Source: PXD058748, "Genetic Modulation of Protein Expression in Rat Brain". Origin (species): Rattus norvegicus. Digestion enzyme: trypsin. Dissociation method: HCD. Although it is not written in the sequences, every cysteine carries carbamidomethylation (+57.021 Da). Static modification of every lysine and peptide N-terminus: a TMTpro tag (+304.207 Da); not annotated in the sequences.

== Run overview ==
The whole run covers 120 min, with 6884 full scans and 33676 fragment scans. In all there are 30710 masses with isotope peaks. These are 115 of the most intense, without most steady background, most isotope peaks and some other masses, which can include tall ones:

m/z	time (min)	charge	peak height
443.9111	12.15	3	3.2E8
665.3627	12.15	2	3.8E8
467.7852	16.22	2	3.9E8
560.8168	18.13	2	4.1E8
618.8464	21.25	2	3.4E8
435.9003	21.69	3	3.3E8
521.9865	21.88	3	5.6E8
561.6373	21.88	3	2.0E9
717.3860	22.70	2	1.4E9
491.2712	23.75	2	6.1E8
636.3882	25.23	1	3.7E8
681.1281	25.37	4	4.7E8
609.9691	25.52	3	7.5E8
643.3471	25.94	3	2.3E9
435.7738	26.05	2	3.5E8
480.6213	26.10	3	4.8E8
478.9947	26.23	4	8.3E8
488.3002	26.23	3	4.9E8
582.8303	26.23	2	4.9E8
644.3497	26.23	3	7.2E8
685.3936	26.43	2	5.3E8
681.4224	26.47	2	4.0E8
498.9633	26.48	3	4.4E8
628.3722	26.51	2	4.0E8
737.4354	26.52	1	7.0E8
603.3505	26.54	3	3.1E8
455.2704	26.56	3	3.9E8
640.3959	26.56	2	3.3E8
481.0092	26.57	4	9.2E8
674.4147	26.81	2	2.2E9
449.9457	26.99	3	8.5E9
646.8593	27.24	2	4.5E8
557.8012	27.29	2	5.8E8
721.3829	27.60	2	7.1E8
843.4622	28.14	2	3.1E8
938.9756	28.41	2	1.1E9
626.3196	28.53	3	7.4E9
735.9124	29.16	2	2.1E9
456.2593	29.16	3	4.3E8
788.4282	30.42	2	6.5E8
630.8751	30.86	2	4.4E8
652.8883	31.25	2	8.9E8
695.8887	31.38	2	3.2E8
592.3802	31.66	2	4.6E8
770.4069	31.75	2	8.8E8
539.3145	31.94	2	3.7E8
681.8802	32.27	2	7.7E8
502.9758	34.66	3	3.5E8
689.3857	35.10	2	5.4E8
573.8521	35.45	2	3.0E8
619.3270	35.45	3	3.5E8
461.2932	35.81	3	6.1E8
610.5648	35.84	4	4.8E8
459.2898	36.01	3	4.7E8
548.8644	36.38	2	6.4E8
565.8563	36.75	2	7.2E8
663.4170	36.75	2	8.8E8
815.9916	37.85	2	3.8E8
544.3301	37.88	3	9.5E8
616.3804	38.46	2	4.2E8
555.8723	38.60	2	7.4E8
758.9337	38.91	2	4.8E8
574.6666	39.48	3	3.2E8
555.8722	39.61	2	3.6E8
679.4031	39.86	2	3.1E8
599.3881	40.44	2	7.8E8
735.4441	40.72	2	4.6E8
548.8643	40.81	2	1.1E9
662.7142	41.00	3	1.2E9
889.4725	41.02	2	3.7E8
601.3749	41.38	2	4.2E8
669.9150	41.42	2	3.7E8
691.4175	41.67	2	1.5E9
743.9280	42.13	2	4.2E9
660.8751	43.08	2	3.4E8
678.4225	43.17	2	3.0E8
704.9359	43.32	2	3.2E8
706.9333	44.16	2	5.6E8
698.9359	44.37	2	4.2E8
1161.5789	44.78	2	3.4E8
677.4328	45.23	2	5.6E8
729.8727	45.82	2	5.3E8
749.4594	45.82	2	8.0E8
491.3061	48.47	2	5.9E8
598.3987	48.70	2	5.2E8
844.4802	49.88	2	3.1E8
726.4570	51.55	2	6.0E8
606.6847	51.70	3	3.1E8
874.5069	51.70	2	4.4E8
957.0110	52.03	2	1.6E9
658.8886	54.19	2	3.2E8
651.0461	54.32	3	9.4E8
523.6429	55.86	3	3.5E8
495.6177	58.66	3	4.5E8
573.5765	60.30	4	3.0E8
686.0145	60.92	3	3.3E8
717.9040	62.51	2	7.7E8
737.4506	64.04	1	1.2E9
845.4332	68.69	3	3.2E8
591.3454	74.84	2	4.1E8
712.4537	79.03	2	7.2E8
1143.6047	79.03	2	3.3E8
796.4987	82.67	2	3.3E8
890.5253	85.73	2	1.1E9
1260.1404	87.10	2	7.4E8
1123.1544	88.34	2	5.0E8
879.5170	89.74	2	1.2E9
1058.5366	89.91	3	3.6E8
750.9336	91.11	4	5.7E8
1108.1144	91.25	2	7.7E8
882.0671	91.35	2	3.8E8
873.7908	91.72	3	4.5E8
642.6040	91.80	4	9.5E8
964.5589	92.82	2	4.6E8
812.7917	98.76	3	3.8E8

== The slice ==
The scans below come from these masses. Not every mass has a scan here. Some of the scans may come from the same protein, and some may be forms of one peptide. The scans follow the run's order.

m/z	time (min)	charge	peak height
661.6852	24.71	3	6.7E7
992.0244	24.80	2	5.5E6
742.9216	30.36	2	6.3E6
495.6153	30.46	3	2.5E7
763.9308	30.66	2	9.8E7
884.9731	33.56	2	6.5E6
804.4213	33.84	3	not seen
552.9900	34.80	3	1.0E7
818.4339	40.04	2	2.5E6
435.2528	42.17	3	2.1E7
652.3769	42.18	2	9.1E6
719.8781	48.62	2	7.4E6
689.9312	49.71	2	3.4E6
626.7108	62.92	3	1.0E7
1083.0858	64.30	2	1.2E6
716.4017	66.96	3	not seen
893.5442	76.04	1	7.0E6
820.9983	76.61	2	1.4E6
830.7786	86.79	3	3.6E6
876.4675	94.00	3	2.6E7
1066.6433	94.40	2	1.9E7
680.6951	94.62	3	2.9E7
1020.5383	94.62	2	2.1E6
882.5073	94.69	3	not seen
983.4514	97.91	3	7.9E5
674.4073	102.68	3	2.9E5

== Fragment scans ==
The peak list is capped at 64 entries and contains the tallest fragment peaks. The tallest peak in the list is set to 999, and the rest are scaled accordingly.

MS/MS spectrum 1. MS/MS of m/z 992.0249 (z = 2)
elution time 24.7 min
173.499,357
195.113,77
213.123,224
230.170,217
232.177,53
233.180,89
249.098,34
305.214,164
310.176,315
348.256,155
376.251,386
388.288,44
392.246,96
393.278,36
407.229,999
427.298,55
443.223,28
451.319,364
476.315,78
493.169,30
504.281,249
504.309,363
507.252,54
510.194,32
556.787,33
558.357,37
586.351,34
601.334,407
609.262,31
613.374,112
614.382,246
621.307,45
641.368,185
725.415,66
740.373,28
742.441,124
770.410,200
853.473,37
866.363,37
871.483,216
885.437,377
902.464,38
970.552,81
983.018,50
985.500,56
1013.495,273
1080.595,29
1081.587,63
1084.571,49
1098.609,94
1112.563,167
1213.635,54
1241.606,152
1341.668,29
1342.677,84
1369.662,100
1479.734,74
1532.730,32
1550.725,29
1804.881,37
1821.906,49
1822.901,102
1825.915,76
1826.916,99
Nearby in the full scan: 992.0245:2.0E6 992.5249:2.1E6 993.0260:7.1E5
Peak identities:
m/z 451.319: y(1)+ +K
m/z 614.382: y(2)+ +Y
m/z 742.441: y(3)+ +Q
m/z 871.483: y(4)+ +E
m/z 970.552: y(5)+ +V
m/z 1098.609: y(6)+ +Q
m/z 1213.635: y(7)+ +D
m/z 1342.677: y(8)+ +E
m/z 1479.734: y(9)+ +H
m/z 740.373: y(9)++
m/z 376.251: b(1)+ +A
m/z 504.309: b(2)+ +Q
m/z 641.368: b(3)+ +H
m/z 770.410: b(4)+ +E
m/z 885.437: b(5)+ +D
m/z 443.223: b(5)++
m/z 1013.495: b(6)+ +Q
m/z 507.252: b(6)++
m/z 1112.563: b(7)+ +V
m/z 556.787: b(7)++
m/z 1241.606: b(8)+ +E
m/z 621.307: b(8)++
m/z 1369.662: b(9)+ +Q
m/z 1532.730: b(10)+ +Y
m/z 725.415: y(3)-NH3+
m/z 853.473: y(4)-H2O+
m/z 1080.595: y(6)-H2O+
m/z 1081.587: y(6)-NH3+
m/z 348.256: a(1)+
m/z 476.315: a(2)+
m/z 613.374: a(3)+
m/z 985.500: a(6)+
m/z 1084.571: a(7)+
m/z 1341.668: a(9)+
m/z 983.018: p-H2O++
m/z 510.194: internal QHED
m/z 305.214: cleaved tag
Ranked matches:
1. AQHEDQVEQYK | high
Protein: Prelamin-A/C (Lmna, P48679)

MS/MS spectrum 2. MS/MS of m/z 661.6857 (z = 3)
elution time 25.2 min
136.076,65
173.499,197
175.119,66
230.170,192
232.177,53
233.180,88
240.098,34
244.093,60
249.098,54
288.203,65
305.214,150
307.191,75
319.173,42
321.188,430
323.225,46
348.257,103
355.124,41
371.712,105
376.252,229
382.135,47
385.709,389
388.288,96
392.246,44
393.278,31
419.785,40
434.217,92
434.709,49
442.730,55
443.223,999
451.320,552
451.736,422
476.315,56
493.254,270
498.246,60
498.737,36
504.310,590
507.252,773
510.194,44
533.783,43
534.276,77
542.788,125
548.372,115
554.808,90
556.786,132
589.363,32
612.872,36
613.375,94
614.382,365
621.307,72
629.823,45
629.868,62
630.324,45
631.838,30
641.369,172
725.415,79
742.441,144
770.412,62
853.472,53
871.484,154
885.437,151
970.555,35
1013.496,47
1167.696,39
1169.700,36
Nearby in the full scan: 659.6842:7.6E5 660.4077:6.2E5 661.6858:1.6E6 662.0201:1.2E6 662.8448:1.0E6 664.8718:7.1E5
The same neutral mass as scan 1, at another charge. The peaks in common include that scan's b(6)++, b(7)++, b(8)++, y(1)+, y(2)+, y(3)+, y(4)+ and y(5)+.
Peak identities:
m/z 451.320: y(1)+ +K
m/z 614.382: y(2)+ +Y
m/z 742.441: y(3)+ +Q
m/z 871.484: y(4)+ +E
m/z 970.555: y(5)+ +V
m/z 376.252: b(1)+ +A
m/z 504.310: b(2)+ +Q
m/z 641.369: b(3)+ +H
m/z 321.188: b(3)++
m/z 770.412: b(4)+ +E
m/z 385.709: b(4)++
m/z 885.437: b(5)+ +D
m/z 443.223: b(5)++
m/z 1013.496: b(6)+ +Q
m/z 507.252: b(6)++
m/z 556.786: b(7)++ +V
m/z 621.307: b(8)++ +E
m/z 725.415: y(3)-NH3+
m/z 853.472: y(4)-H2O+
m/z 434.217: b(5)-H2O++
m/z 434.709: b(5)-NH3++
m/z 498.246: b(6)-H2O++
m/z 498.737: b(6)-NH3++
m/z 348.257: a(1)+
m/z 476.315: a(2)+
m/z 613.375: a(3)+
m/z 244.093: internal DQ
m/z 382.135: internal HED
m/z 510.194: internal QHED
m/z 136.076: imm. Y
m/z 305.214: cleaved tag
Ranked matches:
1. AQHEDQVEQYK | high
Protein: Prelamin-A/C (Lmna, P48679)

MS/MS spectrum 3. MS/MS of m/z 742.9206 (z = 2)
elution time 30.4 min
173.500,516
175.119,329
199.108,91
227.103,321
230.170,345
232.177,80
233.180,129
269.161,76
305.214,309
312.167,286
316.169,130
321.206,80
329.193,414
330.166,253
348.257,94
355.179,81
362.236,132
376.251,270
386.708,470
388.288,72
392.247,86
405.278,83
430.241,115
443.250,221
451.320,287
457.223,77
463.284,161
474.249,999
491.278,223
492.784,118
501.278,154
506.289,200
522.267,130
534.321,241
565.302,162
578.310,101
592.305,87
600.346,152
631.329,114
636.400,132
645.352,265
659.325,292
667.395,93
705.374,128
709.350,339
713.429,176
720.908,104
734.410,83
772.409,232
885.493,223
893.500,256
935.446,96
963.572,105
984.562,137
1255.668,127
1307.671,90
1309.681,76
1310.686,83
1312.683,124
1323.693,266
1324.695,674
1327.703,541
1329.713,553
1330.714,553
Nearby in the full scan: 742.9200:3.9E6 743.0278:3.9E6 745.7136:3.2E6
Peak identities:
m/z 175.119: y(1)+ +R
m/z 329.193: y(3)+ +PG
m/z 430.241: y(4)+ +T
m/z 501.278: y(5)+ +A
m/z 600.346: y(6)+ +V
m/z 713.429: y(7)+ +L
m/z 963.572: y(9)+ +HL
m/z 362.236: b(1)+ +G
m/z 522.267: b(2)+ +C
m/z 659.325: b(3)+ +H
m/z 772.409: b(4)+ +L
m/z 885.493: b(5)+ +L
m/z 443.250: b(5)++
m/z 984.562: b(6)+ +V
m/z 492.784: b(6)++
m/z 312.167: y(3)-NH3+
m/z 631.329: a(3)+
m/z 734.410: p-NH3++
m/z 305.214: cleaved tag
Ranked matches:
1. GCHLLVATPGR | high
Protein: RNA helicase (Ddx3y, A0A8I6A7A4)

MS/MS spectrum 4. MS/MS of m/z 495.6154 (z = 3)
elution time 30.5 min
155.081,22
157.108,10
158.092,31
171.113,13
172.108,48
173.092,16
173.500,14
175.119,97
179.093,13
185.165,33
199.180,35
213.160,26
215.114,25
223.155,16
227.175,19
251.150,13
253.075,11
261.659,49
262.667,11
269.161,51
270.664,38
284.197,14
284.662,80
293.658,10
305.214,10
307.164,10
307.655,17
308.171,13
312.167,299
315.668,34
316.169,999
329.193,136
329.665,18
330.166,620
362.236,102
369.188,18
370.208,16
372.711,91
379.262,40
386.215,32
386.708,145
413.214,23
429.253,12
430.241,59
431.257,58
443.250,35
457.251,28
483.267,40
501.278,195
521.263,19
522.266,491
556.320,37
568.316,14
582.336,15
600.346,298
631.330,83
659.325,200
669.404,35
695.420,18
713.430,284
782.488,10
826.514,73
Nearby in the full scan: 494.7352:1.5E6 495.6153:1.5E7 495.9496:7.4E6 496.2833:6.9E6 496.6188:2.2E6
Same neutral mass as scan 3, in a different charge state and at about the same time. The peaks in common include scan 3's b(3)+, b(5)++, y(1)+, y(3)+, y(4)+, y(5)+, y(6)+ and y(7)+.
Peak identities:
m/z 175.119: y(1)+ +R
m/z 329.193: y(3)+ +PG
m/z 430.241: y(4)+ +T
m/z 501.278: y(5)+ +A
m/z 600.346: y(6)+ +V
m/z 713.430: y(7)+ +L
m/z 826.514: y(8)+ +L
m/z 362.236: b(1)+ +G
m/z 522.266: b(2)+ +C
m/z 659.325: b(3)+ +H
m/z 330.166: b(3)++
m/z 386.708: b(4)++ +L
m/z 443.250: b(5)++ +L
m/z 157.108: y(1)-H2O+
m/z 158.092: y(1)-NH3+
m/z 215.114: y(2)-NH3+
m/z 312.167: y(3)-NH3+
m/z 413.214: y(4)-NH3+
m/z 483.267: y(5)-H2O+
m/z 582.336: y(6)-H2O+
m/z 695.420: y(7)-H2O+
m/z 631.330: a(3)+
m/z 155.081: internal PG
m/z 171.113: internal VA
m/z 173.092: internal AT
m/z 185.165: internal LV-CO
m/z 199.180: internal LL-CO
m/z 213.160: internal LV
m/z 223.155: internal HL-CO
m/z 227.175: internal LL
m/z 251.150: internal HL
m/z 284.197: internal LVA
m/z 305.214: cleaved tag
Ranked matches:
1. GCHLLVATPGR | high
Protein: RNA helicase (Ddx3y, A0A8I6A7A4)

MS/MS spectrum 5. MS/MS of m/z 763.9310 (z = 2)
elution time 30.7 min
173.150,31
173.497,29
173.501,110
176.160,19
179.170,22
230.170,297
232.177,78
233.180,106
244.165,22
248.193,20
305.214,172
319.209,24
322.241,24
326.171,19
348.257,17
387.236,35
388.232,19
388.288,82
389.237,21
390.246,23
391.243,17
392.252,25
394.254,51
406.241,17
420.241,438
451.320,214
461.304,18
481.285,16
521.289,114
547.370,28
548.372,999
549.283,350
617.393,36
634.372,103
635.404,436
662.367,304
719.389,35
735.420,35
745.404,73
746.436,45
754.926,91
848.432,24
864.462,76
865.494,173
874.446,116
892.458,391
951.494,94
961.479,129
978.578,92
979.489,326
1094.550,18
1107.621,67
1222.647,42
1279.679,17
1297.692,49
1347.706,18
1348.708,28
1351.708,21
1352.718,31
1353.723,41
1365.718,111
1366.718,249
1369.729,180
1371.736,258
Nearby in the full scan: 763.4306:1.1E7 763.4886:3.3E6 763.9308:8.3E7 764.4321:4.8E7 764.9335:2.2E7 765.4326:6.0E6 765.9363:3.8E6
Peak identities:
m/z 451.320: y(1)+ +K
m/z 548.372: y(2)+ +P
m/z 635.404: y(3)+ +S
m/z 865.494: y(5)+ +TE
m/z 978.578: y(6)+ +L
m/z 1107.621: y(7)+ +E
m/z 420.241: b(1)+ +D
m/z 549.283: b(2)+ +E
m/z 662.367: b(3)+ +L
m/z 892.458: b(5)+ +TE
m/z 979.489: b(6)+ +S
m/z 617.393: y(3)-H2O+
m/z 746.436: y(4)-H2O+
m/z 481.285: y(6)-NH3++
m/z 745.404: b(4)-H2O+
m/z 874.446: b(5)-H2O+
m/z 961.479: b(6)-H2O+
m/z 521.289: a(2)+
m/z 634.372: a(3)+
m/z 864.462: a(5)+
m/z 951.494: a(6)+
m/z 754.926: p-H2O++
m/z 305.214: cleaved tag
Ranked matches:
1. DELTESPK | high
Protein: SERPINE1 mRNA-binding protein 1 (Serbp1, Q6AXS5)

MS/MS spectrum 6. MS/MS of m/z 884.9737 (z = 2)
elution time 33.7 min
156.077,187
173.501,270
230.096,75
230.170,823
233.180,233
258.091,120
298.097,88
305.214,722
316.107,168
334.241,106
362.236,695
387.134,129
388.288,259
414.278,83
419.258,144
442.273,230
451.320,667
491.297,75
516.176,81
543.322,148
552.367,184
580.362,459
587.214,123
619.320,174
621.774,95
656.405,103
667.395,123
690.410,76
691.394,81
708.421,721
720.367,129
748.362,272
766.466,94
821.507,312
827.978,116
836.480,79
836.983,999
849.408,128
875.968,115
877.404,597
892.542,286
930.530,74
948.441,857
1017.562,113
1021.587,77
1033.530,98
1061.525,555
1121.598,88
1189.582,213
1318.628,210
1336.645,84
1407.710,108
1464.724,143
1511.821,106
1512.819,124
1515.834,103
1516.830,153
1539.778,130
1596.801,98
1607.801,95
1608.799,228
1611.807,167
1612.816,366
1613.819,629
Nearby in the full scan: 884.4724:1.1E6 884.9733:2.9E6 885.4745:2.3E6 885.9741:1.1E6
Peak identities:
m/z 451.320: y(1)+ +K
m/z 580.362: y(2)+ +E
m/z 708.421: y(3)+ +Q
m/z 821.507: y(4)+ +I
m/z 892.542: y(5)+ +A
m/z 1021.587: y(6)+ +E
m/z 1407.710: y(9)+ +PCE
m/z 362.236: b(1)+ +G
m/z 619.320: b(3)+ +PC
m/z 748.362: b(4)+ +E
m/z 877.404: b(5)+ +E
m/z 948.441: b(6)+ +A
m/z 1061.525: b(7)+ +I
m/z 1189.582: b(8)+ +Q
m/z 1318.628: b(9)+ +E
m/z 690.410: y(3)-H2O+
m/z 691.394: y(3)-NH3+
m/z 334.241: a(1)+
m/z 720.367: a(4)+
m/z 849.408: a(5)+
m/z 1033.530: a(7)+
m/z 875.968: p-H2O++
m/z 230.096: internal PC-CO
m/z 258.091: internal PC
m/z 387.134: internal PCE
m/z 516.176: internal PCEE
m/z 587.214: internal PCEEA
m/z 305.214: cleaved tag
Ranked matches:
1. GPCEEAIQEK | high
Protein: Chloride intracellular channel protein 6 (Clic6, Q811Q2)

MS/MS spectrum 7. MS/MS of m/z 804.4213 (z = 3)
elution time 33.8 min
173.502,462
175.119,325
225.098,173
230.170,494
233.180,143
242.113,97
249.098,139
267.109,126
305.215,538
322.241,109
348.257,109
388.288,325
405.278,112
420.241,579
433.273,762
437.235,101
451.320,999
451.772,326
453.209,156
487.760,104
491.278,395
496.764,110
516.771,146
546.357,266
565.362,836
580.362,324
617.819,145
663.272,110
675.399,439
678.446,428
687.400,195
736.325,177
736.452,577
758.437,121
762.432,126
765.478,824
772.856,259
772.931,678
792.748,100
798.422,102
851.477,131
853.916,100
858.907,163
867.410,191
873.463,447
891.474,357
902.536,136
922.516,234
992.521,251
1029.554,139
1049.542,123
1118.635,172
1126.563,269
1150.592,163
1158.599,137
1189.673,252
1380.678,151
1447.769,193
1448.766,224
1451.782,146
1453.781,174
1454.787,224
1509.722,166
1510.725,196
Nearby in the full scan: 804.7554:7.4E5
Peak identities:
m/z 451.320: y(1)+ +K
m/z 565.362: y(2)+ +N
m/z 678.446: y(3)+ +L
m/z 765.478: y(4)+ +S
m/z 902.536: y(5)+ +H
m/z 451.772: y(5)++
m/z 433.273: b(1)+ +Q
m/z 546.357: b(2)+ +L
m/z 675.399: b(3)+ +E
m/z 762.432: b(4)+ +S
m/z 891.474: b(5)+ +E
m/z 992.521: b(6)+ +T
m/z 1049.542: b(7)+ +G
m/z 1150.592: b(8)+ +T
m/z 1380.678: b(10)+ +TE
m/z 1509.722: b(11)+ +E
m/z 867.410: b(13)++ +HS
m/z 873.463: b(5)-H2O+
m/z 405.278: a(1)+
m/z 798.422: p-H2O+++
m/z 225.098: internal HS
m/z 249.098: internal EH-H2O
m/z 267.109: internal EH
m/z 305.215: cleaved tag
m/z 1510.725: b(11)+ isotope
Ranked matches:
1. QLESETGTTEEHSLNK | high
Protein: F-BAR and double SH3 domains protein 2 (Fchsd2, A0A0G2K219)

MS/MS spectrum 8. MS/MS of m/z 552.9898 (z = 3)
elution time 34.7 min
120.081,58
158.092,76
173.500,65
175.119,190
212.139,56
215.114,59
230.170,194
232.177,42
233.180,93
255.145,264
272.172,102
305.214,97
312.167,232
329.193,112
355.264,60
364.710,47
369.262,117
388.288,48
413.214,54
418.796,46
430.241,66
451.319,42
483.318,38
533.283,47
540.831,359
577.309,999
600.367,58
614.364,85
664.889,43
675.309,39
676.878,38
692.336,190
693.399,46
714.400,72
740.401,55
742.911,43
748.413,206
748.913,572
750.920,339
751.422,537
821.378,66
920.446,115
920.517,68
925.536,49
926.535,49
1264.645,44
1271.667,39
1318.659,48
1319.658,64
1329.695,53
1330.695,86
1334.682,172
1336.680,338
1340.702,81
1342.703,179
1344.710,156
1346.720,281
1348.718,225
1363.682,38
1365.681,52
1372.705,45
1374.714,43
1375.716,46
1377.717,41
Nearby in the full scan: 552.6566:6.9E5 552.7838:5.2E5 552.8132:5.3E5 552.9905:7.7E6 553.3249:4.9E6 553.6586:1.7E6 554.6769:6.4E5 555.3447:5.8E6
Peak identities:
m/z 175.119: y(1)+ +R
m/z 272.172: y(2)+ +P
m/z 329.193: y(3)+ +G
m/z 430.241: y(4)+ +T
m/z 577.309: y(5)+ +F
m/z 692.336: y(6)+ +D
m/z 821.378: y(7)+ +E
m/z 920.446: y(8)+ +V
m/z 369.262: b(1)++ +K
m/z 418.796: b(2)++ +V
m/z 483.318: b(3)++ +E
m/z 540.831: b(4)++ +D
m/z 614.364: b(5)++ +F
m/z 664.889: b(6)++ +T
m/z 693.399: b(7)++ +G
m/z 158.092: y(1)-NH3+
m/z 255.145: y(2)-NH3+
m/z 312.167: y(3)-NH3+
m/z 413.214: y(4)-NH3+
m/z 675.309: y(6)-NH3+
m/z 120.081: imm. F
m/z 305.214: cleaved tag
Ranked matches:
1. KVEDFTGPR | high
Protein: Signal peptidase complex subunit 3 (Spcs3, Q568Z4)

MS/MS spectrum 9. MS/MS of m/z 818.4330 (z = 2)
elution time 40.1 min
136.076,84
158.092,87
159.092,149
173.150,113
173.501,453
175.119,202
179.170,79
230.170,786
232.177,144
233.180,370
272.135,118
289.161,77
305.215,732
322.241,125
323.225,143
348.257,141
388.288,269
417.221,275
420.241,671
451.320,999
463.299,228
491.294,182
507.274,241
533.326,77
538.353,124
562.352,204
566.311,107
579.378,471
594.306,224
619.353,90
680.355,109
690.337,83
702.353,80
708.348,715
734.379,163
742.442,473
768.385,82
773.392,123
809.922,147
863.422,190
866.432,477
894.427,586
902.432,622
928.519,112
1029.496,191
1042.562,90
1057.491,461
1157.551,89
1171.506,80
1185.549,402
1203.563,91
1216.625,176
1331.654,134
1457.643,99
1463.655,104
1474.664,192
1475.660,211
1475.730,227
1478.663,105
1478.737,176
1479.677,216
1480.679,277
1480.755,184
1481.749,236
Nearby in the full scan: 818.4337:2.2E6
Peak identities:
m/z 451.320: y(1)+ +K
m/z 579.378: y(2)+ +Q
m/z 742.442: y(3)+ +Y
m/z 928.519: y(4)+ +W
m/z 1042.562: y(5)+ +N
m/z 1216.625: y(7)+ +SS
m/z 420.241: b(1)+ +D
m/z 507.274: b(2)+ +S
m/z 594.306: b(3)+ +S
m/z 708.348: b(4)+ +N
m/z 894.427: b(5)+ +W
m/z 1057.491: b(6)+ +Y
m/z 1185.549: b(7)+ +Q
m/z 562.352: y(2)-NH3+
m/z 690.337: b(4)-H2O+
m/z 566.311: a(3)+
m/z 680.355: a(4)+
m/z 866.432: a(5)+
m/z 1029.496: a(6)+
m/z 1157.551: a(7)+
m/z 809.922: p-NH3++
m/z 136.076: imm. Y
m/z 159.092: imm. W
m/z 305.215: cleaved tag
Ranked matches:
1. DSSNWYQK | high
Protein: Inositol polyphosphate 5-phosphatase OCRL (Ocrl, D3ZGS3)

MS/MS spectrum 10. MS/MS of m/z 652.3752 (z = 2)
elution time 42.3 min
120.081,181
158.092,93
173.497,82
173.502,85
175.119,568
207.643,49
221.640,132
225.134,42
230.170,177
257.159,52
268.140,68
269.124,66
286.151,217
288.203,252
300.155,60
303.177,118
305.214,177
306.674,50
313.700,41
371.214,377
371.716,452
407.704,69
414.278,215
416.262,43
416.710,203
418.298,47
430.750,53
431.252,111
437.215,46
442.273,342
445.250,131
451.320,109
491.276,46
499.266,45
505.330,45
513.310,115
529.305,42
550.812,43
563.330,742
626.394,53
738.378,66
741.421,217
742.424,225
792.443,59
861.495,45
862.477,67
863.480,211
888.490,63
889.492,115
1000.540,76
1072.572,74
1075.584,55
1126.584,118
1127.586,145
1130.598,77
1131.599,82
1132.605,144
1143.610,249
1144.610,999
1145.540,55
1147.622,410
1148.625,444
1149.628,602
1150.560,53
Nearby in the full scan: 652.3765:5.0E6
Peak identities:
m/z 175.119: y(1)+ +R
m/z 303.177: y(2)+ +Q
m/z 416.262: y(3)+ +I
m/z 563.330: y(4)+ +F
m/z 862.477: y(7)+ +ALD
m/z 442.273: b(1)+ +H
m/z 513.310: b(2)+ +A
m/z 626.394: b(3)+ +L
m/z 741.421: b(4)+ +D
m/z 371.214: b(4)++
m/z 888.490: b(5)+ +F
m/z 158.092: y(1)-NH3+
m/z 286.151: y(2)-NH3+
m/z 414.278: a(1)+
m/z 300.155: internal ALD
m/z 120.081: imm. F
m/z 305.214: cleaved tag
Ranked matches:
1. HALDFIQR | high
Protein: Aspartoacylase (Aspa, Q9R1T5)

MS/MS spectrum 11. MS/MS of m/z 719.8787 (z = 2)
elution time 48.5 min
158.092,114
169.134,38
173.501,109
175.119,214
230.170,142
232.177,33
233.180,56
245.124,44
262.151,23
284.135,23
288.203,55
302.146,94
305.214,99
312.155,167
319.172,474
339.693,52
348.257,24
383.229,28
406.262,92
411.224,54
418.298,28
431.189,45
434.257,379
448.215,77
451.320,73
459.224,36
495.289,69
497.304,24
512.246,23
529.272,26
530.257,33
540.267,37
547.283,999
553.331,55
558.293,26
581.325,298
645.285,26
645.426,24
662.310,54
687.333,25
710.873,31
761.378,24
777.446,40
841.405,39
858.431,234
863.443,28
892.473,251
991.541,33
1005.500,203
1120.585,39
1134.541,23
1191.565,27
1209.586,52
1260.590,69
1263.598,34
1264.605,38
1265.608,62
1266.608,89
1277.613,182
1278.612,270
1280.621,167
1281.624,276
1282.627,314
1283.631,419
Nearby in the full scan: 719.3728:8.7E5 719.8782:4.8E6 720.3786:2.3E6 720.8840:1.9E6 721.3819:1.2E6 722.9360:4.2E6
Peak identities:
m/z 175.119: y(1)+ +R
m/z 262.151: y(2)+ +S
m/z 319.172: y(3)+ +G
m/z 448.215: y(4)+ +E
m/z 547.283: y(5)+ +V
m/z 662.310: y(6)+ +D
m/z 761.378: y(7)+ +V
m/z 858.431: y(8)+ +P
m/z 1005.500: y(9)+ +F
m/z 434.257: b(1)+ +E
m/z 581.325: b(2)+ +F
m/z 777.446: b(4)+ +PV
m/z 892.473: b(5)+ +D
m/z 991.541: b(6)+ +V
m/z 1120.585: b(7)+ +E
m/z 158.092: y(1)-NH3+
m/z 245.124: y(2)-NH3+
m/z 302.146: y(3)-NH3+
m/z 431.189: y(4)-NH3+
m/z 529.272: y(5)-H2O+
m/z 530.257: y(5)-NH3+
m/z 645.285: y(6)-NH3+
m/z 841.405: y(8)-NH3+
m/z 406.262: a(1)+
m/z 553.331: a(2)+
m/z 710.873: p-H2O++
m/z 312.155: internal PVD
m/z 411.224: internal PVDV
m/z 459.224: internal FPVD
m/z 540.267: internal PVDVE
m/z 305.214: cleaved tag
Ranked matches:
1. EFPVDVEGSR | high
Protein: Kalirin (Kalrn, P97924)

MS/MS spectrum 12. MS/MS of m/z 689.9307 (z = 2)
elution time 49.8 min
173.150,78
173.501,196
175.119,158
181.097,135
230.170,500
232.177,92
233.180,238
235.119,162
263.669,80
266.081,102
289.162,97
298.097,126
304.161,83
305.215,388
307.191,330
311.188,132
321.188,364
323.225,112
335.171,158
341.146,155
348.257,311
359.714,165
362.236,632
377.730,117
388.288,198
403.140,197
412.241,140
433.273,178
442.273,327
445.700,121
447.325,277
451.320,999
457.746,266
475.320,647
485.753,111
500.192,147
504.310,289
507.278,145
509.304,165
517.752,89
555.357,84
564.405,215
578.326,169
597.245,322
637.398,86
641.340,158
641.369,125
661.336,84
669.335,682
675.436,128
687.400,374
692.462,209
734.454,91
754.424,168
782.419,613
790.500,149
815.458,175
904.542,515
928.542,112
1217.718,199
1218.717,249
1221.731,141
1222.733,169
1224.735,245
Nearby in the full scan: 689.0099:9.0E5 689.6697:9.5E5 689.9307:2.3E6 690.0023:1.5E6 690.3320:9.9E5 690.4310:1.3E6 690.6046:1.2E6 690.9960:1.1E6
Peak identities:
m/z 451.320: y(1)+ +K
m/z 564.405: y(2)+ +L
m/z 692.462: y(3)+ +Q
m/z 904.542: y(5)+ +PD
m/z 362.236: b(1)+ +G
m/z 475.320: b(2)+ +L
m/z 687.400: b(4)+ +PD
m/z 815.458: b(5)+ +Q
m/z 928.542: b(6)+ +L
m/z 675.436: y(3)-NH3+
m/z 447.325: a(2)+
m/z 341.146: internal PDQ
m/z 305.215: cleaved tag
Ranked matches:
1. GLPDQLK | fairly high
Protein: Glutathione S-transferase (Gstm6, F7F2N4)

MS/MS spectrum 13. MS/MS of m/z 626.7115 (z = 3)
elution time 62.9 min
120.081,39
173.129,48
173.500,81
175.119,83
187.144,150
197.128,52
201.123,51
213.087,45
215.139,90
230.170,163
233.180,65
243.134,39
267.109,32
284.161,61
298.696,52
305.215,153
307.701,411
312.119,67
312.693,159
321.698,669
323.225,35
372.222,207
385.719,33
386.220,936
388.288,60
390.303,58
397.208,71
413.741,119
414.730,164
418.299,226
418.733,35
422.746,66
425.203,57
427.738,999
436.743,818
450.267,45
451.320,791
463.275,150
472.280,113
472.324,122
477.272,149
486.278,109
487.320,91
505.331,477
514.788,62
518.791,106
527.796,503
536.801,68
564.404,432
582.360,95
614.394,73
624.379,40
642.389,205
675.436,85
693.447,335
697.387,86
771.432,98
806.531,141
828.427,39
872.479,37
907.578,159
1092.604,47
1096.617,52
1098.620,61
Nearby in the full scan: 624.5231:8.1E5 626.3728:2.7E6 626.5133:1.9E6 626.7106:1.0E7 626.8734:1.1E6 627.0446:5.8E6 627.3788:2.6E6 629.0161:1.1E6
Peak identities:
m/z 451.320: y(1)+ +K
m/z 564.404: y(2)+ +L
m/z 693.447: y(3)+ +E
m/z 806.531: y(4)+ +I
m/z 907.578: y(5)+ +T
m/z 418.299: b(1)+ +L
m/z 505.331: b(2)+ +S
m/z 642.389: b(3)+ +H
m/z 321.698: b(3)++
m/z 771.432: b(4)+ +E
m/z 386.220: b(4)++
m/z 872.479: b(5)+ +T
m/z 436.743: b(5)++
m/z 486.278: b(6)++ +V
m/z 536.801: b(7)++ +T
m/z 675.436: y(3)-H2O+
m/z 487.320: b(2)-H2O+
m/z 624.379: b(3)-H2O+
m/z 312.693: b(3)-H2O++
m/z 427.738: b(5)-H2O++
m/z 477.272: b(6)-H2O++
m/z 527.796: b(7)-H2O++
m/z 390.303: a(1)+
m/z 614.394: a(3)+
m/z 173.129: internal TV-CO
m/z 187.144: internal TI-CO
m/z 197.128: internal TI-H2O
m/z 201.123: internal TV
m/z 215.139: internal TI
m/z 243.134: internal IE
m/z 267.109: internal HE
m/z 305.215: cleaved tag
Ranked matches:
1. LSHETVTIELK | high
Protein: Small nuclear ribonucleoprotein Sm D1 (Snrpd1, A6KNE7)

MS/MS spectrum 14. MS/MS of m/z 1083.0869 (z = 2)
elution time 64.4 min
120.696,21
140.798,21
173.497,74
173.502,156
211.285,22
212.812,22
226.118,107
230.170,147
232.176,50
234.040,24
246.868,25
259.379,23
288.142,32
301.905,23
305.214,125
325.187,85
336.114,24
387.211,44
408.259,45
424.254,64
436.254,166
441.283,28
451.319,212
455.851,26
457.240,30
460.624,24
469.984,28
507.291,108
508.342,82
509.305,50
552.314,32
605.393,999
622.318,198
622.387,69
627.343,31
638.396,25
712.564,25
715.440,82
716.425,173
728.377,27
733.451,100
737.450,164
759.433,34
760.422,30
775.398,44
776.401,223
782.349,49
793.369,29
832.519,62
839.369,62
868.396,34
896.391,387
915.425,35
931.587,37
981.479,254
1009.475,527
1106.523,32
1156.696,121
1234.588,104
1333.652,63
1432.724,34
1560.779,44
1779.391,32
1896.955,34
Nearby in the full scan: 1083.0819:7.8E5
Peak identities:
m/z 451.319: y(1)+ +K
m/z 508.342: y(2)+ +G
m/z 605.393: y(3)+ +P
m/z 733.451: y(4)+ +Q
m/z 832.519: y(5)+ +V
m/z 931.587: y(6)+ +V
m/z 1156.696: y(8)+ +PQ
m/z 436.254: b(1)+ +M
m/z 507.291: b(2)+ +A
m/z 622.318: b(3)+ +D
m/z 782.349: b(4)+ +C
m/z 839.369: b(5)+ +G
m/z 896.391: b(6)+ +G
m/z 1009.475: b(7)+ +L
m/z 1106.523: b(8)+ +P
m/z 1234.588: b(9)+ +Q
m/z 1333.652: b(10)+ +V
m/z 1432.724: b(11)+ +V
m/z 1560.779: b(12)+ +Q
m/z 715.440: y(4)-H2O+
m/z 716.425: y(4)-NH3+
m/z 408.259: a(1)+
m/z 868.396: a(6)+
m/z 981.479: a(7)+
m/z 226.118: internal PQ
m/z 325.187: internal PQV
m/z 424.254: internal PQVV
m/z 552.314: internal PQVVQ
m/z 305.214: cleaved tag
Ranked matches:
1. MADCGGLPQVVQPGK | high
Protein: Protein NDRG3 (Ndrg3, Q6AYR2)

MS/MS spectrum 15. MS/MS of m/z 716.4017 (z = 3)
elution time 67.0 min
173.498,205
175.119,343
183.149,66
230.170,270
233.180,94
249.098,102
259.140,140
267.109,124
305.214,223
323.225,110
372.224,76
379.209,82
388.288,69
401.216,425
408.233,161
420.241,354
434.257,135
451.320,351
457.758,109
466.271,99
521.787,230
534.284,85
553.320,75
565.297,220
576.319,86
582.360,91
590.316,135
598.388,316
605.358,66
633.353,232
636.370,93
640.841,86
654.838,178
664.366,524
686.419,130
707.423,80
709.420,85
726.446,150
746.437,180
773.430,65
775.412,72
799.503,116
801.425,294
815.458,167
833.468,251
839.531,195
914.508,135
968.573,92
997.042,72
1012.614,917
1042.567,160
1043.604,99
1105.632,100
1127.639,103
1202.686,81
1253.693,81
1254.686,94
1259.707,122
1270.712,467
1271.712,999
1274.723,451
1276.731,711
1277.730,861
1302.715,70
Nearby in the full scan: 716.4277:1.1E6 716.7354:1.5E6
Peak identities:
m/z 451.320: y(1)+ +K
m/z 598.388: y(2)+ +F
m/z 726.446: y(3)+ +Q
m/z 839.531: y(4)+ +L
m/z 968.573: y(5)+ +E
m/z 1105.632: y(6)+ +H
m/z 553.320: y(6)++
m/z 434.257: b(1)+ +E
m/z 565.297: b(2)+ +M
m/z 664.366: b(3)+ +V
m/z 801.425: b(4)+ +H
m/z 401.216: b(4)++
m/z 914.508: b(5)+ +L
m/z 457.758: b(5)++
m/z 1042.567: b(6)+ +Q
m/z 521.787: b(6)++
m/z 590.316: b(7)++ +H
m/z 654.838: b(8)++ +E
m/z 775.412: b(10)++ +LQ
m/z 709.420: y(3)-NH3+
m/z 636.370: a(3)+
m/z 773.430: a(4)+
m/z 379.209: internal HLQ
m/z 305.214: cleaved tag
Ranked matches:
1. EMVHLQHELQFK | high
Protein: WW and C2 domain containing 1 (Wwc1, A0ABK0L144)
Another precursor seems to contribute: DGGVLSPILTR [z=2] - y(1)+ 175.119, b(3)+ 534.284, b(4)+ 633.353, y(6)+ 686.419, b(5)+ 746.437, y(7)+ 799.503, b(6)+ 833.468, y(10)+ 1012.614, b(8)+ 1043.604

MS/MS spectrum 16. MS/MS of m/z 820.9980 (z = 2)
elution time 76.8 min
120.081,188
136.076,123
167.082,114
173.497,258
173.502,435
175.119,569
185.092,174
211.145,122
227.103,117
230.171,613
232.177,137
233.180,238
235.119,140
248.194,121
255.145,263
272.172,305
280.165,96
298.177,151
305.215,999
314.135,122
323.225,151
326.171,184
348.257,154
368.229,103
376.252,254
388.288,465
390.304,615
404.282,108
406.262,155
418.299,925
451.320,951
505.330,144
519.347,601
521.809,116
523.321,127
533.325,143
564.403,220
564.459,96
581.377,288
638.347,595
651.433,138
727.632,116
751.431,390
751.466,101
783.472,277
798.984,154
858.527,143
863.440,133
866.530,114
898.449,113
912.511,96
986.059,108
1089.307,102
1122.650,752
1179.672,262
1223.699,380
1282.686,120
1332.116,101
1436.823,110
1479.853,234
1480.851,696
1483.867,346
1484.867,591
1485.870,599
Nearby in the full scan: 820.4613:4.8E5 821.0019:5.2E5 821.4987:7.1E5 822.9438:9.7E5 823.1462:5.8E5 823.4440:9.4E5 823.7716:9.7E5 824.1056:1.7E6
Peak identities:
m/z 175.119: y(1)+ +R
m/z 272.172: y(2)+ +P
m/z 581.377: y(5)+ +PVI
m/z 783.472: y(7)+ +TT
m/z 912.511: y(8)+ +E
m/z 1122.650: y(10)+ +PL
m/z 1223.699: y(11)+ +T
m/z 418.299: b(1)+ +I
m/z 519.347: b(2)+ +T
m/z 858.527: b(5)+ +PLE
m/z 255.145: y(2)-NH3+
m/z 368.229: y(3)-NH3+
m/z 390.304: a(1)+
m/z 280.165: internal TPV-H2O
m/z 298.177: internal TPV
m/z 305.215: cleaved tag
Ranked matches:
1. ITPLETTPVIPR | high
Protein: Peroxisomal ATPase PEX1 (Pex1, D3ZZB2)

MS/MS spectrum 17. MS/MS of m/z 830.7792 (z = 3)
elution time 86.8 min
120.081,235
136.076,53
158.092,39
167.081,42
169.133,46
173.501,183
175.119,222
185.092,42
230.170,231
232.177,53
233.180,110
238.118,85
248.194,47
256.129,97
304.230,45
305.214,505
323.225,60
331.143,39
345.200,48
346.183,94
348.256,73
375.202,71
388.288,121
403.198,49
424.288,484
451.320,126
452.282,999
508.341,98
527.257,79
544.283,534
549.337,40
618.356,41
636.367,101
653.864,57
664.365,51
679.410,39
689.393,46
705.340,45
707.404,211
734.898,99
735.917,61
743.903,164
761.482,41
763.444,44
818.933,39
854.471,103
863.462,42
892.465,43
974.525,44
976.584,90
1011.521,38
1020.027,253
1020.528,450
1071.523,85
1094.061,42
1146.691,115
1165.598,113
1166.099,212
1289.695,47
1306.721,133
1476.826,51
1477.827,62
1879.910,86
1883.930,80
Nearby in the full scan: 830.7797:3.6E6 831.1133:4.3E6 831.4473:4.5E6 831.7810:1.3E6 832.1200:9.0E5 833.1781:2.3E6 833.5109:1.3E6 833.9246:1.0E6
Peak identities:
m/z 175.119: y(1)+ +R
m/z 346.183: y(3)+ +GN
m/z 544.283: y(5)+ +PT
m/z 976.584: y(6)+ +K
m/z 1146.691: y(8)+ +GL
m/z 1306.721: y(9)+ +C
m/z 653.864: y(9)++
m/z 1476.826: y(11)+ +GI
m/z 818.933: y(12)++ +C
m/z 892.465: y(13)++ +F
m/z 1020.027: y(16)++ +PSA
m/z 452.282: b(1)+ +F
m/z 549.337: b(2)+ +P
m/z 636.367: b(3)+ +S
m/z 707.404: b(4)+ +A
m/z 854.471: b(5)+ +F
m/z 1071.523: b(7)+ +CG
m/z 158.092: y(1)-NH3+
m/z 527.257: y(5)-NH3+
m/z 1289.695: y(9)-NH3+
m/z 1011.521: y(16)-NH3++
m/z 618.356: b(3)-H2O+
m/z 689.393: b(4)-H2O+
m/z 424.288: a(1)+
m/z 679.410: a(4)+
m/z 167.081: internal PS-H2O
m/z 185.092: internal PS
m/z 238.118: internal PSA-H2O
m/z 256.129: internal PSA
m/z 331.143: internal CGI
m/z 403.198: internal PSAF
m/z 763.444: internal CGLK
m/z 120.081: imm. F
m/z 305.214: cleaved tag
m/z 1020.528: y(16)++ isotope
m/z 1477.827: y(11)+ isotope
Ranked matches:
1. FPSAFCGICGLKPTGNR | high
Protein: Fatty-acid amide hydrolase 1 (Faah, P97612)

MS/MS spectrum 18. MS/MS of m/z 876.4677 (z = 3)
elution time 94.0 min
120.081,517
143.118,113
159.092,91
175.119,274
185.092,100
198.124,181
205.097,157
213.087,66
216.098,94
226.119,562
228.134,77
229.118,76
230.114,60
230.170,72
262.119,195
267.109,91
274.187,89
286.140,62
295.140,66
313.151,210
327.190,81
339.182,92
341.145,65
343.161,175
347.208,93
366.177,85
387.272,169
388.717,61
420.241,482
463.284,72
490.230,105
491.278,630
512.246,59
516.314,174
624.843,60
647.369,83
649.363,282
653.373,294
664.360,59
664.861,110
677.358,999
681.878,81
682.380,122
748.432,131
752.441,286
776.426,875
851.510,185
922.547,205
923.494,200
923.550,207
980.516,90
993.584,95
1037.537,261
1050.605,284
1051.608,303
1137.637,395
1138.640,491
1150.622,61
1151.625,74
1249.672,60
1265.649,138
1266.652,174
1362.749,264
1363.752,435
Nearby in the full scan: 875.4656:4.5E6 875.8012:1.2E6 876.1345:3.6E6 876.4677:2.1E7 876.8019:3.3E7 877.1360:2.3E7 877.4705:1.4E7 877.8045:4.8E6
Peak identities:
m/z 175.119: y(1)+ +R
m/z 274.187: y(2)+ +V
m/z 387.272: y(3)+ +I
m/z 516.314: y(4)+ +E
m/z 653.373: y(5)+ +H
m/z 327.190: y(5)++
m/z 752.441: y(6)+ +V
m/z 851.510: y(7)+ +V
m/z 922.547: y(8)+ +A
m/z 993.584: y(9)+ +A
m/z 1050.605: y(10)+ +G
m/z 1137.637: y(11)+ +S
m/z 1362.749: y(13)+ +PQ
m/z 681.878: y(13)++
m/z 420.241: b(1)+ +D
m/z 491.278: b(2)+ +A
m/z 677.358: b(3)+ +W
m/z 776.426: b(4)+ +V
m/z 923.494: b(5)+ +F
m/z 980.516: b(6)+ +G
m/z 1037.537: b(7)+ +G
m/z 1150.622: b(8)+ +I
m/z 1265.649: b(9)+ +D
m/z 624.843: y(12)-NH3++
m/z 463.284: a(2)+
m/z 649.363: a(3)+
m/z 748.432: a(4)+
m/z 185.092: internal DP-CO
m/z 198.124: internal PQ-CO
m/z 205.097: internal FG
m/z 213.087: internal DP
m/z 216.098: internal QS
m/z 226.119: internal PQ
m/z 228.134: internal GGI
m/z 229.118: internal ID
m/z 262.119: internal FGG
m/z 267.109: internal HE
m/z 286.140: internal GID
m/z 295.140: internal PQS-H2O
m/z 313.151: internal PQS
m/z 341.145: internal DPQ
m/z 343.161: internal GGID
m/z 366.177: internal VHE
m/z 512.246: internal PQSGAA
m/z 120.081: imm. F
m/z 159.092: imm. W
m/z 682.380: y(13)++ isotope
m/z 923.550: y(8)+ isotope
m/z 1051.608: y(10)+ isotope
m/z 1138.640: y(11)+ isotope
m/z 1151.625: b(8)+ isotope
m/z 1266.652: b(9)+ isotope
m/z 1363.752: y(13)+ isotope
Ranked matches:
1. DAWVFGGIDPQSGAAVVHEIVR | high
Protein: Glutamate carboxypeptidase 2 (Folh1, P70627)

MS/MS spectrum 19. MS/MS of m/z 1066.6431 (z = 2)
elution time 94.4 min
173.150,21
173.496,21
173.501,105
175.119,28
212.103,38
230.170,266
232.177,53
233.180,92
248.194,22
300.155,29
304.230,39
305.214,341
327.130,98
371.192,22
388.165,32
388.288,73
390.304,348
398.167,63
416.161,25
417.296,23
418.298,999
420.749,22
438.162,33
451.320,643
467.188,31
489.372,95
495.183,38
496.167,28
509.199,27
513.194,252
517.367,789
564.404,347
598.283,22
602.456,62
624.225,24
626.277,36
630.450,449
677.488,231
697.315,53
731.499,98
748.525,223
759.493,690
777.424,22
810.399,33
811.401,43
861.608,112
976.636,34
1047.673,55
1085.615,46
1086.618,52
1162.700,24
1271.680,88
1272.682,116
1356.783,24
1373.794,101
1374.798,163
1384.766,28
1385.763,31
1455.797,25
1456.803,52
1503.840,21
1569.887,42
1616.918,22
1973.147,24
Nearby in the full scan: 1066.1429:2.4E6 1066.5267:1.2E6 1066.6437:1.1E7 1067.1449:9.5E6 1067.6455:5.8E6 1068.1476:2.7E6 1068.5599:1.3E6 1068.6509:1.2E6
Peak identities:
m/z 451.320: y(1)+ +K
m/z 564.404: y(2)+ +L
m/z 677.488: y(3)+ +L
m/z 748.525: y(4)+ +A
m/z 861.608: y(5)+ +I
m/z 976.636: y(6)+ +D
m/z 1047.673: y(7)+ +A
m/z 1162.700: y(8)+ +D
m/z 1373.794: y(10)+ +PN
m/z 418.298: b(1)+ +L
m/z 517.367: b(2)+ +V
m/z 630.450: b(3)+ +L
m/z 759.493: b(4)+ +E
m/z 1085.615: b(7)+ +PND
m/z 1271.680: b(9)+ +AD
m/z 1384.766: b(10)+ +I
m/z 1455.797: b(11)+ +A
m/z 731.499: y(4)-NH3+
m/z 390.304: a(1)+
m/z 489.372: a(2)+
m/z 602.456: a(3)+
m/z 212.103: internal PN
m/z 300.155: internal ADI
m/z 327.130: internal PND
m/z 371.192: internal ADIA
m/z 398.167: internal PNDA
m/z 513.194: internal PNDAD
m/z 626.277: internal PNDADI
m/z 305.214: cleaved tag
m/z 1086.618: b(7)+ isotope
m/z 1272.682: b(9)+ isotope
m/z 1374.798: y(10)+ isotope
m/z 1385.763: b(10)+ isotope
Ranked matches:
1. LVLEPNDADIALLK | high
Protein: Plasminogen (Plg, Q01177)

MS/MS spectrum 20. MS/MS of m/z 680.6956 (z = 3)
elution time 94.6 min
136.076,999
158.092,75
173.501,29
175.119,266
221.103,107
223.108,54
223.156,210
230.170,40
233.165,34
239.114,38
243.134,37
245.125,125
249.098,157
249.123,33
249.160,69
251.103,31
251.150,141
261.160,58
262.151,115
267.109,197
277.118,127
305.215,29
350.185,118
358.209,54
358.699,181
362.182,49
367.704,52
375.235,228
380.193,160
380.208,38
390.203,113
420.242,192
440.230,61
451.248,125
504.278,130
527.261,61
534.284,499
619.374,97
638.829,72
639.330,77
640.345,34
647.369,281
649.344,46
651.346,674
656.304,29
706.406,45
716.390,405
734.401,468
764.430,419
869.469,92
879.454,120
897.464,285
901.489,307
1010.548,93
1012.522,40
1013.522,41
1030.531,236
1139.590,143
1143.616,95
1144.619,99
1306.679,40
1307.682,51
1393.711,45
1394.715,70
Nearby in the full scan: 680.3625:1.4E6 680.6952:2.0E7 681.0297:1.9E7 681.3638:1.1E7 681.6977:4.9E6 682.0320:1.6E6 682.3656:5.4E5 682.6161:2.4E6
Peak identities:
m/z 175.119: y(1)+ +R
m/z 262.151: y(2)+ +S
m/z 375.235: y(3)+ +I
m/z 504.278: y(4)+ +E
m/z 651.346: y(5)+ +F
m/z 764.430: y(6)+ +I
m/z 901.489: y(7)+ +H
m/z 451.248: y(7)++
m/z 1030.531: y(8)+ +E
m/z 1143.616: y(9)+ +I
m/z 1306.679: y(10)+ +Y
m/z 1393.711: y(11)+ +S
m/z 420.242: b(1)+ +D
m/z 534.284: b(2)+ +N
m/z 647.369: b(3)+ +L
m/z 734.401: b(4)+ +S
m/z 897.464: b(5)+ +Y
m/z 1010.548: b(6)+ +I
m/z 1139.590: b(7)+ +E
m/z 638.829: b(8)++ +H
m/z 158.092: y(1)-NH3+
m/z 245.125: y(2)-NH3+
m/z 358.209: y(3)-NH3+
m/z 1012.522: y(8)-H2O+
m/z 716.390: b(4)-H2O+
m/z 879.454: b(5)-H2O+
m/z 619.374: a(3)+
m/z 706.406: a(4)+
m/z 869.469: a(5)+
m/z 223.108: internal SY-CO
m/z 223.156: internal HI-CO
m/z 233.165: internal IF-CO
m/z 239.114: internal EH-CO
m/z 243.134: internal IE
m/z 249.098: internal EH-H2O
m/z 249.123: internal FE-CO
m/z 251.103: internal SY
m/z 251.150: internal HI
m/z 261.160: internal IF
m/z 267.109: internal EH
m/z 277.118: internal FE
m/z 362.182: internal IEH-H2O
m/z 380.193: internal IEH
m/z 390.203: internal IFE
m/z 527.261: internal EHIF
m/z 136.076: imm. Y
m/z 305.215: cleaved tag
m/z 639.330: b(8)++ isotope
m/z 1013.522: y(8)-H2O+ isotope
m/z 1144.619: y(9)+ isotope
m/z 1307.682: y(10)+ isotope
m/z 1394.715: y(11)+ isotope
Ranked matches:
1. DNLSYIEHIFEISR | high
Protein: Astrocytic phosphoprotein PEA-15 (Pea15, Q5U318)

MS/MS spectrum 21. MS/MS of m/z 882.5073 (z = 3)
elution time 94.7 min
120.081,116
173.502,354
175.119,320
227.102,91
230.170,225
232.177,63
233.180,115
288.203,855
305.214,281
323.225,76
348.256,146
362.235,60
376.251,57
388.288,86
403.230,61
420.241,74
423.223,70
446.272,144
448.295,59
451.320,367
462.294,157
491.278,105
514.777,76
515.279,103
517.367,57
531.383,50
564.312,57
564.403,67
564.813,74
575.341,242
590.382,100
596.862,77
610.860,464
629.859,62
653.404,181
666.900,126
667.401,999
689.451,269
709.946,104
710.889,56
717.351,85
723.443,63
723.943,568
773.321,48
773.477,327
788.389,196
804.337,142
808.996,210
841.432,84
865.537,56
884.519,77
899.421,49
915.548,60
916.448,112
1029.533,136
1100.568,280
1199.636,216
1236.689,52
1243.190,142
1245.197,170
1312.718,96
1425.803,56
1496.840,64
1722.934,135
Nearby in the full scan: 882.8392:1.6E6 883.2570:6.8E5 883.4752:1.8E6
Peak identities:
m/z 175.119: y(1)+ +R
m/z 288.203: y(2)+ +L
m/z 403.230: y(3)+ +D
m/z 717.351: y(6)+ +ANE
m/z 788.389: y(7)+ +A
m/z 916.448: y(8)+ +Q
m/z 1029.533: y(9)+ +L
m/z 1100.568: y(10)+ +A
m/z 1199.636: y(11)+ +V
m/z 1312.718: y(12)+ +I
m/z 1425.803: y(13)+ +L
m/z 1496.840: y(14)+ +A
m/z 1722.934: y(16)+ +PE
m/z 362.235: b(1)+ +G
m/z 491.278: b(2)+ +E
m/z 462.294: b(3)++ +K
m/z 575.341: b(5)++ +PE
m/z 610.860: b(6)++ +A
m/z 667.401: b(7)++ +L
m/z 723.943: b(8)++ +I
m/z 773.477: b(9)++ +V
m/z 808.996: b(10)++ +A
m/z 865.537: b(11)++ +L
m/z 899.421: y(8)-NH3+
m/z 227.102: internal PE
m/z 305.214: cleaved tag
Ranked matches:
1. GEKPEALIVALQAANEDLR | high
Protein: Janus kinase and microtubule interacting protein 2 (Jakmip2, A0A0G2JT21)

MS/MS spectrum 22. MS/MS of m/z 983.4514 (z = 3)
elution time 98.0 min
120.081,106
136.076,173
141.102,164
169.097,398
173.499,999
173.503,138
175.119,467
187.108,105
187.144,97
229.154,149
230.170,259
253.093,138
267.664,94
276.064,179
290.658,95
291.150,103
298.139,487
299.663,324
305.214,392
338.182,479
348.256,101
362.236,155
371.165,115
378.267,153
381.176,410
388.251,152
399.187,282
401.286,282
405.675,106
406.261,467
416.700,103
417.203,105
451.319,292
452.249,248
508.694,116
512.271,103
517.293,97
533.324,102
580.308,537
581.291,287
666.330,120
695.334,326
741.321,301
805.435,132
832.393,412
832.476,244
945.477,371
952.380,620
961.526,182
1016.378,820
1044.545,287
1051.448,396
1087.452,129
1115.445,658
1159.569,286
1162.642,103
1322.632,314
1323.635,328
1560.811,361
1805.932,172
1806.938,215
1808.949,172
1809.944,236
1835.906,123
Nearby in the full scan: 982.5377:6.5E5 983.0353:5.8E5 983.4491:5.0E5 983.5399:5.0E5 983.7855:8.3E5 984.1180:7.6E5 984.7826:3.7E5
Peak identities:
m/z 175.119: y(1)+ +R
m/z 338.182: y(2)+ +Y
m/z 580.308: y(4)+ +IE
m/z 290.658: y(4)++
m/z 695.334: y(5)+ +D
m/z 832.393: y(6)+ +H
m/z 416.700: y(6)++
m/z 945.477: y(7)+ +L
m/z 1044.545: y(8)+ +V
m/z 1159.569: y(9)+ +D
m/z 1322.632: y(10)+ +Y
m/z 452.249: b(1)+ +M(+15.99)
m/z 581.291: b(2)+ +E
m/z 741.321: b(3)+ +C
m/z 1016.378: b(5)+ +CD
m/z 1115.445: b(6)+ +V
m/z 517.293: b(2)-CH4SO+
m/z 952.380: b(5)-CH4SO+
m/z 1051.448: b(6)-CH4SO+
m/z 1087.452: a(6)+
m/z 298.139: internal PAE
m/z 399.187: internal PAET
m/z 512.271: internal PAETL
m/z 136.076: imm. Y
m/z 305.214: cleaved tag
m/z 417.203: y(6)++ isotope
m/z 1323.635: y(10)+ isotope
Ranked matches:
1. M(+15.99)ECCDVPAETLYDVLHDIEYR | high
Protein: StAR-related lipid transfer domain containing 10 (Stard10, Q5BJN1)

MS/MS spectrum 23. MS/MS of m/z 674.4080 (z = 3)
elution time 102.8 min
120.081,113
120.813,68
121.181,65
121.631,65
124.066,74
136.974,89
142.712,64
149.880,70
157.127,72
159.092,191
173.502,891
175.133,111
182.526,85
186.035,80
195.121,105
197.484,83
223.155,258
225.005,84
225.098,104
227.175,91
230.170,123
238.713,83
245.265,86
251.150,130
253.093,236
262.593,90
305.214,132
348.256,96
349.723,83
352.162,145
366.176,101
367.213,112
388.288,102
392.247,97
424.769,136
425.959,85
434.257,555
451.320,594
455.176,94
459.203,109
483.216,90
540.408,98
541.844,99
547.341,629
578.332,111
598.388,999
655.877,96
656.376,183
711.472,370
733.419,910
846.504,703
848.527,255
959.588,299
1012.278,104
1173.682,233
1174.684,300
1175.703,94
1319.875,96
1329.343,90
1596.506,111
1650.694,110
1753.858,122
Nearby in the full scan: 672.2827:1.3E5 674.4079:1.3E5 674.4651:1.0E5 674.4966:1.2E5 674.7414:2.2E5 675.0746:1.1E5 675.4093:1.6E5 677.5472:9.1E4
Peak identities:
m/z 451.320: y(1)+ +K
m/z 598.388: y(2)+ +F
m/z 711.472: y(3)+ +L
m/z 848.527: y(4)+ +H
m/z 424.769: y(4)++
m/z 1175.703: y(7)+ +LVD
m/z 434.257: b(1)+ +E
m/z 547.341: b(2)+ +I
m/z 733.419: b(3)+ +W
m/z 846.504: b(4)+ +L
m/z 959.588: b(5)+ +L
m/z 1173.682: b(7)+ +VD
m/z 655.877: b(8)++ +H
m/z 223.155: internal HL-CO
m/z 225.098: internal DH-CO
m/z 227.175: internal LL
m/z 251.150: internal HL
m/z 253.093: internal DH
m/z 352.162: internal VDH
m/z 366.176: internal DHL
m/z 120.081: imm. F
m/z 159.092: imm. W
m/z 305.214: cleaved tag
m/z 1174.684: b(7)+ isotope
Ranked matches:
1. EIWLLVDHLFK | high
Protein: Inositol polyphosphate 5-phosphatase OCRL (Ocrl, D3ZGS3)

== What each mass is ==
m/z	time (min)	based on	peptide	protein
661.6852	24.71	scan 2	AQHEDQVEQYK	Lmna
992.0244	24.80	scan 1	AQHEDQVEQYK	Lmna
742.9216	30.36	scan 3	GCHLLVATPGR	Ddx3y
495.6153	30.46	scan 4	GCHLLVATPGR	Ddx3y
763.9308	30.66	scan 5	DELTESPK	Serbp1
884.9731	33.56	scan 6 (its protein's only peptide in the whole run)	GPCEEAIQEK	Clic6 (rests on one peptide)
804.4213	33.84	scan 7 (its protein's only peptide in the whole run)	QLESETGTTEEHSLNK	Fchsd2 (rests on one peptide)
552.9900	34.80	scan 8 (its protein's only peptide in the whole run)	KVEDFTGPR	Spcs3 (rests on one peptide)
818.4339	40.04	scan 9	DSSNWYQK	Ocrl
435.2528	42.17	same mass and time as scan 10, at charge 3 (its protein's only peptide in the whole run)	HALDFIQR	Aspa (rests on one peptide)
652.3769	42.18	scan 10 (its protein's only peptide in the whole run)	HALDFIQR	Aspa (rests on one peptide)
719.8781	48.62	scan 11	EFPVDVEGSR	Kalrn
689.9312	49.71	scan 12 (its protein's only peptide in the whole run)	GLPDQLK	Gstm6 (rests on one peptide)
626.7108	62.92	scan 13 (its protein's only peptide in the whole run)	LSHETVTIELK	Snrpd1 (rests on one peptide)
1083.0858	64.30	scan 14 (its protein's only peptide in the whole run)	MADCGGLPQVVQPGK	Ndrg3 (rests on one peptide)
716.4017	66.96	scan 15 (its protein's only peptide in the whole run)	EMVHLQHELQFK	Wwc1 (rests on one peptide)
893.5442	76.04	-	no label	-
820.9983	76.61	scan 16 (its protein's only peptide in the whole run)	ITPLETTPVIPR	Pex1 (rests on one peptide)
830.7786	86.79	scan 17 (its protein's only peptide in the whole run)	FPSAFCGICGLKPTGNR	Faah (rests on one peptide)
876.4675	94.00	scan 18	DAWVFGGIDPQSGAAVVHEIVR	Folh1
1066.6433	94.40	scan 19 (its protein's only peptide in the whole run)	LVLEPNDADIALLK	Plg (rests on one peptide)
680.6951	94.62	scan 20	DNLSYIEHIFEISR	Pea15
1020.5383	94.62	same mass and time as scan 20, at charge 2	DNLSYIEHIFEISR	Pea15
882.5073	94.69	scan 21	GEKPEALIVALQAANEDLR	Jakmip2
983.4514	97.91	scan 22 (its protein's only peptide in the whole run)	M(+15.99)ECCDVPAETLYDVLHDIEYR	Stard10 (rests on one peptide)
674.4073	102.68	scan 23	EIWLLVDHLFK	Ocrl

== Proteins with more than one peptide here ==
- Scans 9 and 23: 2 peptides of Inositol polyphosphate 5-phosphatase OCRL (Ocrl, D3ZGS3). These scans cover residues 131-138 and 738-748 of its 902 residues.